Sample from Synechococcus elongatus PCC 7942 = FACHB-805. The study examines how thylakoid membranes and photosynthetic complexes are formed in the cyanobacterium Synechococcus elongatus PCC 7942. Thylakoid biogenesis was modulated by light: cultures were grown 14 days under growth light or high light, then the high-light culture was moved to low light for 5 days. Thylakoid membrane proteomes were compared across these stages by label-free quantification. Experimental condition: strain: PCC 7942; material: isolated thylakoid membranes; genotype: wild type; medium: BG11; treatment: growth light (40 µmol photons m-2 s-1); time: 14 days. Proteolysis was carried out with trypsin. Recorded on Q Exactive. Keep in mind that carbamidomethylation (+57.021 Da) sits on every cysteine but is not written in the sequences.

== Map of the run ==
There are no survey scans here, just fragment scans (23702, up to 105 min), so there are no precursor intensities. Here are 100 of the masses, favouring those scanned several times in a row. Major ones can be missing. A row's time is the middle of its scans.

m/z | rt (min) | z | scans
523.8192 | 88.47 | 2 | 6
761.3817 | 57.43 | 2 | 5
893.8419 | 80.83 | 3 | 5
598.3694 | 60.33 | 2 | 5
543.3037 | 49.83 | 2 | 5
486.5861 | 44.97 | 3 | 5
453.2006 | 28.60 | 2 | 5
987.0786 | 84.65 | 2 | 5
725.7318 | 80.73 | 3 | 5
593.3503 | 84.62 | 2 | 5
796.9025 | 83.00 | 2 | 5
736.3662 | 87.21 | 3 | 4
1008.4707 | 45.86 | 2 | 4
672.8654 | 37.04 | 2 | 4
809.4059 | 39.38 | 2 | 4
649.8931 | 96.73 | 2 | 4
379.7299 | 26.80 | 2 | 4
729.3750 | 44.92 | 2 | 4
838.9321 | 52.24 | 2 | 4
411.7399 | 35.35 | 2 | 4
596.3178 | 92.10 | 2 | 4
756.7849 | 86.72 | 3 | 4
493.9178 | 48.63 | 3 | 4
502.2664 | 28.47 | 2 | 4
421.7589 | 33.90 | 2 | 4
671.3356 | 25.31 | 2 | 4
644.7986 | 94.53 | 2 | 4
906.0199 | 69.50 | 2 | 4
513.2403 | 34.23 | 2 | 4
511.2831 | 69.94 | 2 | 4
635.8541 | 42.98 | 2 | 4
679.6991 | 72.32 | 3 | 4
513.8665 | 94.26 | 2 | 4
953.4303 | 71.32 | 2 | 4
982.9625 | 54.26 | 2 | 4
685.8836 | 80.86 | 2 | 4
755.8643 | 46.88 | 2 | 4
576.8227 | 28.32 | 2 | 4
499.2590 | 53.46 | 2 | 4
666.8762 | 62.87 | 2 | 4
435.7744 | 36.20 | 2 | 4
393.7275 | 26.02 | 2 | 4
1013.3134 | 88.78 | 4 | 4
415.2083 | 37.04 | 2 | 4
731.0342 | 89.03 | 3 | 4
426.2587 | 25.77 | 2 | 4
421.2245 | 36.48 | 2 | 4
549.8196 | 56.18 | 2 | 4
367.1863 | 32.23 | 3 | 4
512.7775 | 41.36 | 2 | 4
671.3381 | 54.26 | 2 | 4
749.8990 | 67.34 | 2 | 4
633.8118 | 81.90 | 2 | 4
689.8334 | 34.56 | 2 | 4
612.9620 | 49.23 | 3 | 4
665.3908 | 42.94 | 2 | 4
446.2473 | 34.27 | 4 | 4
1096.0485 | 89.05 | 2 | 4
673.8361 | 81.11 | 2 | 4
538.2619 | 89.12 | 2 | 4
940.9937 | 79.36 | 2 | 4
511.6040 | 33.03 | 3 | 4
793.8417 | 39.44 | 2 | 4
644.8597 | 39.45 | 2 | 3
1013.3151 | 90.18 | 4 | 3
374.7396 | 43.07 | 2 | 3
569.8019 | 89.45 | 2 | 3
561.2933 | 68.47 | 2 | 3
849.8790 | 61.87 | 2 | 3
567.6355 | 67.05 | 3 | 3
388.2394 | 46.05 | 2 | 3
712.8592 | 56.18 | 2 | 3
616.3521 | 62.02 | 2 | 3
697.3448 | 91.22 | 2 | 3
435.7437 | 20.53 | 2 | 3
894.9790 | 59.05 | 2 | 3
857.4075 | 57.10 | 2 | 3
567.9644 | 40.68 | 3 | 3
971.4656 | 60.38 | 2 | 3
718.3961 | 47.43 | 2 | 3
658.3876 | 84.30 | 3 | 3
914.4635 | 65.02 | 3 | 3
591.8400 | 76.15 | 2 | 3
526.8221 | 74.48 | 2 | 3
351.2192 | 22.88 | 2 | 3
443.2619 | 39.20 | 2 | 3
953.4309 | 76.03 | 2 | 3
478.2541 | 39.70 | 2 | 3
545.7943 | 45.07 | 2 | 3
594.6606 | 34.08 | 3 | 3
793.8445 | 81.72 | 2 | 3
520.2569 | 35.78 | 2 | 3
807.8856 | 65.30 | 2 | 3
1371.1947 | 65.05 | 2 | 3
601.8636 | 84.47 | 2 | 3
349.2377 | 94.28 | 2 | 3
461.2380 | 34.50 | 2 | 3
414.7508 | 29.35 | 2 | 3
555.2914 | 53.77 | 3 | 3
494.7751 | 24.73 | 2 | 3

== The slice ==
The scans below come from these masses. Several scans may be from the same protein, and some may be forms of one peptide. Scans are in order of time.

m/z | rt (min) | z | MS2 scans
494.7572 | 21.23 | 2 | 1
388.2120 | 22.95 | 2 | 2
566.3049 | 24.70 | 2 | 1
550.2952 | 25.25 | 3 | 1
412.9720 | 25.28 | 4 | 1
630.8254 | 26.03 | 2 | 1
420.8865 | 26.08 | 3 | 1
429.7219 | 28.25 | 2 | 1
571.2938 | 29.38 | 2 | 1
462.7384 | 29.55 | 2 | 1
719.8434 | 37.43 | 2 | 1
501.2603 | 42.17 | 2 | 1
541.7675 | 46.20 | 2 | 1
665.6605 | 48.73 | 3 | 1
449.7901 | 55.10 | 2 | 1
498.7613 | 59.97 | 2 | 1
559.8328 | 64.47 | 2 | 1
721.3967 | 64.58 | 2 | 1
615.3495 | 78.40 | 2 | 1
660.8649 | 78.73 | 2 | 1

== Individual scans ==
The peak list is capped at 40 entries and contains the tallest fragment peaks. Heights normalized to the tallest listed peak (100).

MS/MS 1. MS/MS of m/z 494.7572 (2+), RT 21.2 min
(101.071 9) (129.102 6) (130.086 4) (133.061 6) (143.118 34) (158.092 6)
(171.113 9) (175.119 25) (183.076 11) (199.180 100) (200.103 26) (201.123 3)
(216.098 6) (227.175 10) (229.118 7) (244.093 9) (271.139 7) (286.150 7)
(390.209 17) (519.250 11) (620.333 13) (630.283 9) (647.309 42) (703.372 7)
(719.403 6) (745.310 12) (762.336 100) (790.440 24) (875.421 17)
Candidate sequences:
#1 LIDQESQR	99%
Fragment annotation: 175.12 y(1) +R, 390.21 y(3) +SQ, 519.25 y(4) +E, 647.31 y(5) +Q, 762.34 y(6) +D, 875.42 y(7) +I, 227.18 b(2) +LI, 158.09 y(1)-NH3, 286.15 y(2)-NH3, 630.28 y(5)-NH3, 745.31 y(6)-NH3, 199.18 a(2), 201.12 int(ID-CO), 216.10 int(SQ), 229.12 int(ID), 244.09 int(DQ), 101.07 immonium Q

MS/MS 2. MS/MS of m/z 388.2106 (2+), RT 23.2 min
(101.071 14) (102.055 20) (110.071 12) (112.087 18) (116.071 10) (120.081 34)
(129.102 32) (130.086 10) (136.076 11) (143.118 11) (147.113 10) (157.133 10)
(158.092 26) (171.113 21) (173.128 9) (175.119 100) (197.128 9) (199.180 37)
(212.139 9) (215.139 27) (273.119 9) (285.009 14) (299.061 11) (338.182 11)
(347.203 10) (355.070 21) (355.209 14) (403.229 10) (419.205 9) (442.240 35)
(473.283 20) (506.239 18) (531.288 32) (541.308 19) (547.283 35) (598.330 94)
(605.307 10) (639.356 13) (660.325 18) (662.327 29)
Candidate sequences:
#1 IGVSPM(ox)R	98%
Fragment annotation: 175.12 y(1) +R, 419.21 y(3) +PM(ox), 506.24 y(4) +S, 605.31 y(5) +V, 662.33 y(6) +G, 171.11 b(2) +IG, 158.09 y(1)-NH3, 355.21 y(3)-CH4SO, 442.24 y(4)-CH4SO, 541.31 y(5)-CH4SO, 598.33 y(6)-CH4SO, 143.12 a(2), 112.09 immonium R-NH3

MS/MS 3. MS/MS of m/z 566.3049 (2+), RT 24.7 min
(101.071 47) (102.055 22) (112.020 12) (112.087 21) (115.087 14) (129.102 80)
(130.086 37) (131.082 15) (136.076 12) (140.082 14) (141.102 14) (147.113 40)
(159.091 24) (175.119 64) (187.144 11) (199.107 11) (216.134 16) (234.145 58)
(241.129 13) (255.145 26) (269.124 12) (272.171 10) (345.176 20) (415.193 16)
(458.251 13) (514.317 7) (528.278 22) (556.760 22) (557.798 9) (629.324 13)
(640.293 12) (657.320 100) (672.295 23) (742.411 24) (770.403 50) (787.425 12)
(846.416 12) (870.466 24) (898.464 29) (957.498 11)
Candidate sequences:
#1 REELELQSK	99%
Fragment annotation: 147.11 y(1) +K, 234.15 y(2) +S, 415.19 b(3) +REE, 528.28 b(4) +L, 657.32 b(5) +E, 770.40 b(6) +L, 898.46 b(7) +Q, 129.10 y(1)-H2O, 130.09 y(1)-NH3, 216.13 y(2)-H2O, 345.18 y(3)-NH3, 269.12 b(2)-NH3, 640.29 b(5)-NH3, 629.32 a(5), 742.41 a(6), 870.47 a(7), 101.07 immonium Q, 102.06 immonium E, 112.09 immonium R-NH3

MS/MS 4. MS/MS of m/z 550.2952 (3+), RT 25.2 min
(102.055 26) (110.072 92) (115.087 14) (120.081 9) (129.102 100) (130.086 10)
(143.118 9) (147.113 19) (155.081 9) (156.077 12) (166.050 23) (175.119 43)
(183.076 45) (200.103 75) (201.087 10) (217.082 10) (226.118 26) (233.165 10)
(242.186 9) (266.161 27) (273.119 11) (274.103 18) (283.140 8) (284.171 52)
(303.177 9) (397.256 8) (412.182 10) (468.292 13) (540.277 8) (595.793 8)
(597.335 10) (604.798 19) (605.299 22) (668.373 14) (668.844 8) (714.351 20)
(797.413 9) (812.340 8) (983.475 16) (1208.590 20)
Candidate sequences:
#1 AQIKPQGEEAEAIHK	99%
Fragment annotation: 147.11 y(1) +K, 284.17 y(2) +H, 397.26 y(3) +I, 468.29 y(4) +A, 597.34 y(5) +E, 668.37 y(6) +A, 797.41 y(7) +E, 983.48 y(9) +GE, 1208.59 y(11) +PQ, 604.80 y(11)²⁺, 668.84 y(12)²⁺ +K, 200.10 b(2) +AQ, 129.10 y(1)-H2O, 130.09 y(1)-NH3, 266.16 y(2)-H2O, 595.79 y(11)-H2O²⁺, 183.08 b(2)-NH3, 201.09 int(EA), 226.12 int(PQ), 242.19 int(IK), 283.14 int(PQG), 412.18 int(PQGE), 102.06 immonium E, 110.07 immonium H, 605.30 y(11)²⁺ M+1

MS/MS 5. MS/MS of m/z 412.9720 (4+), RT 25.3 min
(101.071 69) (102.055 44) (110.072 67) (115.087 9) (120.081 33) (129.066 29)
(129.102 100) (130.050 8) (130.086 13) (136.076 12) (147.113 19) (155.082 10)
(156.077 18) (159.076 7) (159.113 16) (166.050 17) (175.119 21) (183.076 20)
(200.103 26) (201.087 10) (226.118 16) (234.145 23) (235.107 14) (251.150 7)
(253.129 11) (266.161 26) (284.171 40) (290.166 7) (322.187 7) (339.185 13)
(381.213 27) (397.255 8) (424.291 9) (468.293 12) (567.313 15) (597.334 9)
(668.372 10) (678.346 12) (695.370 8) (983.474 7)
The same neutral mass as scan 4, in a different charge state and at about the same time. Recurring here: that scan's b(2), y(1), y(2), y(3), y(4), y(5), y(6) and y(9).
Candidate sequences:
#1 AQIKPQGEEAEAIHK	99%
Fragment annotation: 147.11 y(1) +K, 284.17 y(2) +H, 397.26 y(3) +I, 468.29 y(4) +A, 597.33 y(5) +E, 668.37 y(6) +A, 983.47 y(9) +GEE, 200.10 b(2) +AQ, 129.10 y(1)-H2O, 130.09 y(1)-NH3, 266.16 y(2)-H2O, 290.17 y(5)-H2O²⁺, 183.08 b(2)-NH3, 322.19 int(AIH), 101.07 immonium Q, 102.06 immonium E, 110.07 immonium H

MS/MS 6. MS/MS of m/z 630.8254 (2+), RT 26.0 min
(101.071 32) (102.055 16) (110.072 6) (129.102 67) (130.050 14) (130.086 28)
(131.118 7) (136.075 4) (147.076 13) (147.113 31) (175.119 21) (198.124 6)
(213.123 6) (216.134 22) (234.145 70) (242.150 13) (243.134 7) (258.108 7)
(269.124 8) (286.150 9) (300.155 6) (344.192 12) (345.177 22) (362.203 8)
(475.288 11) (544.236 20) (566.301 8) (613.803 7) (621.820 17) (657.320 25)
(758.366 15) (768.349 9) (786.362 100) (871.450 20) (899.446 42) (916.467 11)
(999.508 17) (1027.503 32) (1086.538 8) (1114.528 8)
Relative to scan 3, the neutral mass is about 129.04 Da heavier. The peaks in common include that scan's y(1) and y(2). Moved by the same mass: scan 3's b(3) to 544.24 (b(4) here), b(4) to 657.32 (b(5) here), b(5) to 786.36 (b(6) here), b(6) to 899.45 (b(7) here), b(7) to 1027.50 (b(8) here).
Candidate sequences:
#1 EREELELQSK	99%
Fragment annotation: 147.11 y(1) +K, 234.15 y(2) +S, 362.20 y(3) +Q, 475.29 y(4) +L, 566.30 y(9)²⁺, 286.15 b(2) +ER, 544.24 b(4) +EE, 657.32 b(5) +L, 786.36 b(6) +E, 899.45 b(7) +L, 1027.50 b(8) +Q, 1114.53 b(9) +S, 129.10 y(1)-H2O, 130.09 y(1)-NH3, 216.13 y(2)-H2O, 344.19 y(3)-H2O, 345.18 y(3)-NH3, 269.12 b(2)-NH3, 768.35 b(6)-H2O, 102.06 a(1), 758.37 a(6), 871.45 a(7), 999.51 a(8), 1086.54 a(9), 621.82 precursor-H2O²⁺, 242.15 int(LQ), 243.13 int(EL), 101.07 immonium Q

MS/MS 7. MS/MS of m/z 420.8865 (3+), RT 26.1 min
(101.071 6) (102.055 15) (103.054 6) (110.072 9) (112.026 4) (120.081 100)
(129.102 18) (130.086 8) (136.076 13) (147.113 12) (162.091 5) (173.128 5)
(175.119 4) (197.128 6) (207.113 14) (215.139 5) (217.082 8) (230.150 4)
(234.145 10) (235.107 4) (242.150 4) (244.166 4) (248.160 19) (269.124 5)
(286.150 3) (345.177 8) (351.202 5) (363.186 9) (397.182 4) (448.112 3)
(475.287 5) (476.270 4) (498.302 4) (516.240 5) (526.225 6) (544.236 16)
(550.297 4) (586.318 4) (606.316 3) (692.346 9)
Same neutral mass as scan 6, at another charge and at about the same time. The peaks in common include that scan's b(2), b(4), y(1), y(2) and y(4).
Candidate sequences:
#1 EREELELQSK	99%
Fragment annotation: 147.11 y(1) +K, 234.15 y(2) +S, 475.29 y(4) +LQ, 286.15 b(2) +ER, 544.24 b(4) +EE, 129.10 y(1)-H2O, 130.09 y(1)-NH3, 345.18 y(3)-NH3, 586.32 y(5)-H2O, 269.12 b(2)-NH3, 397.18 b(3)-H2O, 526.23 b(4)-H2O, 102.06 a(1), 516.24 a(4), 101.07 immonium Q

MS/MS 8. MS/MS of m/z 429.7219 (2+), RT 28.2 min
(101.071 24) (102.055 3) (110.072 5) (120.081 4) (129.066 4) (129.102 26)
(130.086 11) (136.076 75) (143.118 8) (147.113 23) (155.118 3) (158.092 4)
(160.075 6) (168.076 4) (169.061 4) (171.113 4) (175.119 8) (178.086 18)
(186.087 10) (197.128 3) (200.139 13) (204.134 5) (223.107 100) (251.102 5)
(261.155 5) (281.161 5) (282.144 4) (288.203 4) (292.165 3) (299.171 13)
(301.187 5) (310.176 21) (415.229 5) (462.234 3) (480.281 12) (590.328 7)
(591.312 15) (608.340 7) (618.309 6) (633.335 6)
Candidate sequences:
#1 SYQGLYK	95%
Fragment annotation: 147.11 y(1) +K, 310.18 y(2) +Y, 480.28 y(4) +GL, 608.34 y(5) +Q, 251.10 b(2) +SY, 129.10 y(1)-H2O, 130.09 y(1)-NH3, 292.17 y(2)-H2O, 591.31 y(5)-NH3, 223.11 a(2), 143.12 int(GL-CO), 158.09 int(QG-CO), 171.11 int(GL), 186.09 int(QG), 299.17 int(QGL), 462.23 int(YQGL), 101.07 immonium Q, 136.08 immonium Y

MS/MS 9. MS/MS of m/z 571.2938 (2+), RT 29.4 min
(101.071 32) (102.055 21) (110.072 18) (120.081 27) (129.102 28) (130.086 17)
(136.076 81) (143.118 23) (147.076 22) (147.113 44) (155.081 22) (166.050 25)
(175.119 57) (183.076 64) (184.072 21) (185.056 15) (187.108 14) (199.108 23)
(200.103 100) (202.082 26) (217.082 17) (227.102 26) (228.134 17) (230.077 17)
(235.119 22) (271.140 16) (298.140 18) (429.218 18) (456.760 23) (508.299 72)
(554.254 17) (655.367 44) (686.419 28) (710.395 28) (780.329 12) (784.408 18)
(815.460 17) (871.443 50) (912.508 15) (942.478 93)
Candidate sequences:
#1 AQASEFPHVR	95%
Fragment annotation: 175.12 y(1) +R, 508.30 y(4) +PHV, 655.37 y(5) +F, 784.41 y(6) +E, 871.44 y(7) +S, 942.48 y(8) +A, 200.10 b(2) +AQ, 271.14 b(3) +A, 183.08 b(2)-NH3, 217.08 int(SE), 235.12 int(PH), 101.07 immonium Q, 102.06 immonium E, 110.07 immonium H, 120.08 immonium F

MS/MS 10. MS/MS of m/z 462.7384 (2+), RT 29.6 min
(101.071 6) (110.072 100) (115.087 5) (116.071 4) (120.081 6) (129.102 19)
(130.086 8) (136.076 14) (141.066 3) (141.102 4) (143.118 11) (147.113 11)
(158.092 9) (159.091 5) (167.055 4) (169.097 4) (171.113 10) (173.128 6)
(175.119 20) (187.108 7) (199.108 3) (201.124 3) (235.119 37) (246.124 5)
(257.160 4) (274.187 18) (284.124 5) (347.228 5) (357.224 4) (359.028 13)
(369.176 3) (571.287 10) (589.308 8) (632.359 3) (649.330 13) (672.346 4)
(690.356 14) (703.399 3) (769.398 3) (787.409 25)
Candidate sequences:
#1 HPTWEVR	99%
Fragment annotation: 175.12 y(1) +R, 274.19 y(2) +V, 589.31 y(4) +WE, 690.36 y(5) +T, 787.41 y(6) +P, 235.12 b(2) +HP, 158.09 y(1)-NH3, 257.16 y(2)-NH3, 672.35 y(5)-H2O, 769.40 y(6)-H2O, 171.11 int(PT-CO), 199.11 int(PT), 110.07 immonium H, 159.09 immonium W

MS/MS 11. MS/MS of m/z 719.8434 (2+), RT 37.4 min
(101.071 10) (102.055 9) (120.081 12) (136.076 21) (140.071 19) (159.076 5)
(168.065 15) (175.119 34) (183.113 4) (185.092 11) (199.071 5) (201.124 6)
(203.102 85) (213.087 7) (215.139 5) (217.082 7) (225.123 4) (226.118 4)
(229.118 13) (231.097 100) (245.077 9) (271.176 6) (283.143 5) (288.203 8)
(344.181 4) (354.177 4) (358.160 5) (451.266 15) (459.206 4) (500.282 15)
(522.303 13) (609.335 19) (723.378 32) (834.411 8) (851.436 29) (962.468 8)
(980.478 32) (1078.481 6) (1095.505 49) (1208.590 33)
Candidate sequences:
#1 TELDEQNSAYLR	99%
Fragment annotation: 175.12 y(1) +R, 288.20 y(2) +L, 451.27 y(3) +Y, 522.30 y(4) +A, 609.34 y(5) +S, 723.38 y(6) +N, 851.44 y(7) +Q, 980.48 y(8) +E, 1095.51 y(9) +D, 1208.59 y(10) +L, 231.10 b(2) +TE, 344.18 b(3) +L, 459.21 b(4) +D, 271.18 y(2)-NH3, 834.41 y(7)-NH3, 962.47 y(8)-H2O, 1078.48 y(9)-NH3, 213.09 b(2)-H2O, 203.10 a(2), 159.08 int(SA), 201.12 int(LD-CO), 217.08 int(DE-CO), 229.12 int(LD), 245.08 int(DE), 358.16 int(ELD), 101.07 immonium Q, 102.06 immonium E, 136.08 immonium Y

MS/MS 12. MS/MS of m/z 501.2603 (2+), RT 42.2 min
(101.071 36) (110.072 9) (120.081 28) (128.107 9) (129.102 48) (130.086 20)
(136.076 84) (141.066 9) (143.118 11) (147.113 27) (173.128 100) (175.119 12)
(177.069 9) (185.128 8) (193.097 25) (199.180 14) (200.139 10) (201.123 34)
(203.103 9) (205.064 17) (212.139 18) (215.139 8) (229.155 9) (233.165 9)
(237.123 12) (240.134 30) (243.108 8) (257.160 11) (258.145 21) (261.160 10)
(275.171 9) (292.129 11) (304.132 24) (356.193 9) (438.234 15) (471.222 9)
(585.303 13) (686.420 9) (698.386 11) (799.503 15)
Candidate sequences:
#1 M(ox)GVLFYQK	99%
Fragment annotation: 147.11 y(1) +K, 275.17 y(2) +Q, 438.23 y(3) +Y, 585.30 y(4) +F, 698.39 y(5) +L, 205.06 b(2) +M(ox)G, 304.13 b(3) +V, 129.10 y(1)-H2O, 130.09 y(1)-NH3, 257.16 y(2)-H2O, 258.15 y(2)-NH3, 141.07 b(2)-CH4SO, 240.13 b(3)-CH4SO, 177.07 a(2), 101.07 immonium Q, 120.08 immonium F, 136.08 immonium Y

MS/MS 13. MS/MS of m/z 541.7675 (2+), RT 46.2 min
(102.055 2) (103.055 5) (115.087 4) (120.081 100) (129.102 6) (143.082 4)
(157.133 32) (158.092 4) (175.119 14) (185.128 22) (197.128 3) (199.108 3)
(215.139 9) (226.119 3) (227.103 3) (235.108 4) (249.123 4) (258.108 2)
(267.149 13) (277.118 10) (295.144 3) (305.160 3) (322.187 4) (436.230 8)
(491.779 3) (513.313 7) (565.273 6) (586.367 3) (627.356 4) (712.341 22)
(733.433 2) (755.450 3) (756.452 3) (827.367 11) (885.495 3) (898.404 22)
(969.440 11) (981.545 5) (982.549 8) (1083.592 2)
Candidate sequences:
#1 LAADFENFR	99%
Fragment annotation: 175.12 y(1) +R, 322.19 y(2) +F, 436.23 y(3) +N, 565.27 y(4) +E, 712.34 y(5) +F, 827.37 y(6) +D, 898.40 y(7) +A, 969.44 y(8) +A, 185.13 b(2) +LA, 158.09 y(1)-NH3, 305.16 y(2)-NH3, 157.13 a(2), 115.09 int(AA-CO), 143.08 int(AA), 249.12 int(FE-CO), 258.11 int(AAD), 277.12 int(FE), 102.06 immonium E, 120.08 immonium F

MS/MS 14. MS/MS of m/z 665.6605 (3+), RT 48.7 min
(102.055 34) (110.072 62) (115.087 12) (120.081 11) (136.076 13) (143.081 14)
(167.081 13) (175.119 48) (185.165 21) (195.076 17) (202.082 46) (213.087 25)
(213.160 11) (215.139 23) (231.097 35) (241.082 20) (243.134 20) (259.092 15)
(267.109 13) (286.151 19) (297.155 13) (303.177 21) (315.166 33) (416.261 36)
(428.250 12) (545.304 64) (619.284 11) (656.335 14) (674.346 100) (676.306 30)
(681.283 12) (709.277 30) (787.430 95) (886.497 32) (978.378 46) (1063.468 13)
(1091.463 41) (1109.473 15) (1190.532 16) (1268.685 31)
Candidate sequences:
#1 EETTEHPDGIVLEELQR	99%
Fragment annotation: 175.12 y(1) +R, 303.18 y(2) +Q, 416.26 y(3) +L, 545.30 y(4) +E, 674.35 y(5) +E, 787.43 y(6) +L, 886.50 y(7) +V, 1268.69 y(11), 259.09 b(2) +EE, 1109.47 b(10), 286.15 y(2)-NH3, 656.34 y(5)-H2O, 241.08 b(2)-H2O, 709.28 b(6)-H2O, 978.38 b(9)-H2O, 1091.46 b(10)-H2O, 1190.53 b(11)-H2O, 102.06 a(1), 231.10 a(2), 185.17 int(IV-CO), 213.09 int(PD), 213.16 int(IV), 215.14 int(LE-CO), 243.13 int(LE), 267.11 int(EH), 110.07 immonium H

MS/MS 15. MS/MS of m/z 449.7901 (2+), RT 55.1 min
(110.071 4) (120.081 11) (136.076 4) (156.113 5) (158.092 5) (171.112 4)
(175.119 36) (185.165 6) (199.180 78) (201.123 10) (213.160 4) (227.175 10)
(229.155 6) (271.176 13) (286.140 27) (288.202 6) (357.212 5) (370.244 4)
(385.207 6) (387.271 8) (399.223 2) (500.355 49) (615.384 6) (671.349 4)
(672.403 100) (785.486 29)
Candidate sequences:
#1 LLGDLVLR	99%
Fragment annotation: 175.12 y(1) +R, 288.20 y(2) +L, 387.27 y(3) +V, 500.36 y(4) +L, 615.38 y(5) +D, 672.40 y(6) +G, 785.49 y(7) +L, 227.18 b(2) +LL, 399.22 b(4) +GD, 158.09 y(1)-NH3, 271.18 y(2)-NH3, 370.24 y(3)-NH3, 199.18 a(2), 171.11 int(LG), 185.17 int(LV-CO), 213.16 int(LV), 286.14 int(LGD), 385.21 int(GDLV)

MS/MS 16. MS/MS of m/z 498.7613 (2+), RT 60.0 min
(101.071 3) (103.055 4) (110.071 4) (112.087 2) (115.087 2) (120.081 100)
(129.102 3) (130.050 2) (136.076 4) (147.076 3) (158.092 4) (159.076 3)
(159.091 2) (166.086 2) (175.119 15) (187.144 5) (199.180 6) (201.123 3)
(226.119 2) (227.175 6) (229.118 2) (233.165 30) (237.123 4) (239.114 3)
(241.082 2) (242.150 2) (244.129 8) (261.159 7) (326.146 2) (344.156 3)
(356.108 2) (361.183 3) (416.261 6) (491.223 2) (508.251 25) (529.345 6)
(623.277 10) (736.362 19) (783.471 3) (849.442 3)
Candidate sequences:
#1 FLLDFGER	98%
Fragment annotation: 175.12 y(1) +R, 361.18 y(3) +GE, 508.25 y(4) +F, 623.28 y(5) +D, 736.36 y(6) +L, 849.44 y(7) +L, 261.16 b(2) +FL, 158.09 y(1)-NH3, 344.16 y(3)-NH3, 491.22 y(4)-NH3, 233.17 a(2), 199.18 int(LL-CO), 201.12 int(LD-CO), 227.18 int(LL), 229.12 int(LD), 112.09 immonium R-NH3, 120.08 immonium F

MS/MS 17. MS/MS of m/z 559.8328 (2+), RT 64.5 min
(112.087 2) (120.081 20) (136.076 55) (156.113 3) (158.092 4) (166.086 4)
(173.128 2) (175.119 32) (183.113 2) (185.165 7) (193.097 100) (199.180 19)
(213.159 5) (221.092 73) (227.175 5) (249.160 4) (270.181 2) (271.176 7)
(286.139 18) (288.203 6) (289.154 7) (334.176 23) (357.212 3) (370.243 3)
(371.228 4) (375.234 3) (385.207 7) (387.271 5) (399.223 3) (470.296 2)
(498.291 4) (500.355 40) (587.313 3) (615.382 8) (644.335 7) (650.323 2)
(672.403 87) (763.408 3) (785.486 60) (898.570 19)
Relative to scan 15, this peptide measures about 220.09 Da heavier. The peaks in common include scan 15's y(1), y(2), y(3), y(4), y(5), y(6) and y(7).
Candidate sequences:
#1 GYLLGDLVLR	99%
Fragment annotation: 175.12 y(1) +R, 288.20 y(2) +L, 387.27 y(3) +V, 500.36 y(4) +L, 615.38 y(5) +D, 672.40 y(6) +G, 785.49 y(7) +L, 898.57 y(8) +L, 221.09 b(2) +GY, 334.18 b(3) +L, 158.09 y(1)-NH3, 271.18 y(2)-NH3, 370.24 y(3)-NH3, 193.10 a(2), 185.17 int(LV-CO), 199.18 int(LL-CO), 213.16 int(LV), 227.18 int(LL), 286.14 int(LGD), 385.21 int(GDLV), 399.22 int(LLGD), 112.09 immonium R-NH3, 136.08 immonium Y

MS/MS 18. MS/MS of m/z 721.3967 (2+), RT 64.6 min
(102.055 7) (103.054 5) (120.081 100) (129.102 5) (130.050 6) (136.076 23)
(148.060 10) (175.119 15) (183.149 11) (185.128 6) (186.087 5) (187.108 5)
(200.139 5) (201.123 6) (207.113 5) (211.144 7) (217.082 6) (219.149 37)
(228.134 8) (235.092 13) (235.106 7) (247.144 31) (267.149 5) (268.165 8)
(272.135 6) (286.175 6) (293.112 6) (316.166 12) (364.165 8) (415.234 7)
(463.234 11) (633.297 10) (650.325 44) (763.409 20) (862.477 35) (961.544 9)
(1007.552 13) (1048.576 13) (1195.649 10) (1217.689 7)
Candidate sequences:
#1 VFFSVVIPTYNR	99%
Fragment annotation: 175.12 y(1) +R, 650.33 y(5), 763.41 y(6) +I, 862.48 y(7) +V, 961.54 y(8) +V, 1048.58 y(9) +S, 1195.65 y(10) +F, 247.14 b(2) +VF, 272.14 y(2)-NH3, 633.30 y(5)-NH3, 463.23 b(4)-H2O, 219.15 a(2), 183.15 int(IP-CO), 187.11 int(SV), 207.11 int(FS-CO), 211.14 int(IP), 235.11 int(FS), 268.17 int(SVV-H2O), 286.18 int(SVV), 120.08 immonium F, 136.08 immonium Y

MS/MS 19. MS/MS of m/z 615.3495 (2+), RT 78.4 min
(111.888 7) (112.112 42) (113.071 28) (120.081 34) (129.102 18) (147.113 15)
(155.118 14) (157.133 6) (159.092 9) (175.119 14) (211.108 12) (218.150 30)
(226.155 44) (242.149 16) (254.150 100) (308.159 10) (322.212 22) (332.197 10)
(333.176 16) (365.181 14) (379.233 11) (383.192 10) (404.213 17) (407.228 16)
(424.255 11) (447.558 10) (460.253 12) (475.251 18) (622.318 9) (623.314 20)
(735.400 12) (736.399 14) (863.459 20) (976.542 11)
Candidate sequences: unknown

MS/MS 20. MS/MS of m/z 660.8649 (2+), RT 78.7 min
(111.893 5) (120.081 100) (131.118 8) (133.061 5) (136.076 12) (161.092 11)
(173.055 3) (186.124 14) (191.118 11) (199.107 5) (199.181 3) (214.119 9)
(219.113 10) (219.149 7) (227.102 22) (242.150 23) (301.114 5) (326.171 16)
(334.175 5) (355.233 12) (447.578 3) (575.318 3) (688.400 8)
Candidate sequences: no peptide assigned

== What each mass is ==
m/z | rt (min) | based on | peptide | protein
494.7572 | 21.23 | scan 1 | LIDQESQR | Probable glycosyl transferase (Q31LF8)
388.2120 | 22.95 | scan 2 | IGVSPM(ox)R | grpE
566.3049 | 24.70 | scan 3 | REELELQSK | grpE
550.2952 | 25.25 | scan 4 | AQIKPQGEEAEAIHK | grpE
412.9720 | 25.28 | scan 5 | AQIKPQGEEAEAIHK | grpE
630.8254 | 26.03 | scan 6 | EREELELQSK | grpE
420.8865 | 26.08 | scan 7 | EREELELQSK | grpE
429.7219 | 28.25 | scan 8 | SYQGLYK | grpE
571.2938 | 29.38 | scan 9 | AQASEFPHVR | Probable glycosyl transferase (Q31LF8)
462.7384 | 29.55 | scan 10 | HPTWEVR | Probable glycosyl transferase (Q31LF8)
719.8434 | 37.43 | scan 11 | TELDEQNSAYLR | grpE
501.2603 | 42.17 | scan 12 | M(ox)GVLFYQK | Probable glycosyl transferase (Q31LF8)
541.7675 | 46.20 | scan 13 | LAADFENFR | grpE
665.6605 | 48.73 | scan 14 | EETTEHPDGIVLEELQR | grpE
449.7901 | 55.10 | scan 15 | LLGDLVLR | grpE
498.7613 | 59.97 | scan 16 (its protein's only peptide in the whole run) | FLLDFGER | Transporter (Q8GIR6) (rests on one peptide)
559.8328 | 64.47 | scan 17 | GYLLGDLVLR | grpE
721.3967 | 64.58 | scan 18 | VFFSVVIPTYNR | Probable glycosyl transferase (Q31LF8)
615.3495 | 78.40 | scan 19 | unlabelled | -
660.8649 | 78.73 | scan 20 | unlabelled | -

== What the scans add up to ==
- Scans 1, 9, 10, 12 and 18: 5 peptides of Probable glycosyl transferase (Synpcc7942_2081, Q31LF8). These scans cover residues 2-13, 57-66, 220-227 and 230-244 of its 316 residues.
- Scans 2, 3, 4, 5, 6, 7, 8, 11, 13, 14, 15 and 17: 10 peptides of Protein GrpE (grpE, Q59984). These scans cover residues 55-75, 81-90, 109-130, 139-145 and 162-188 of its 207 residues.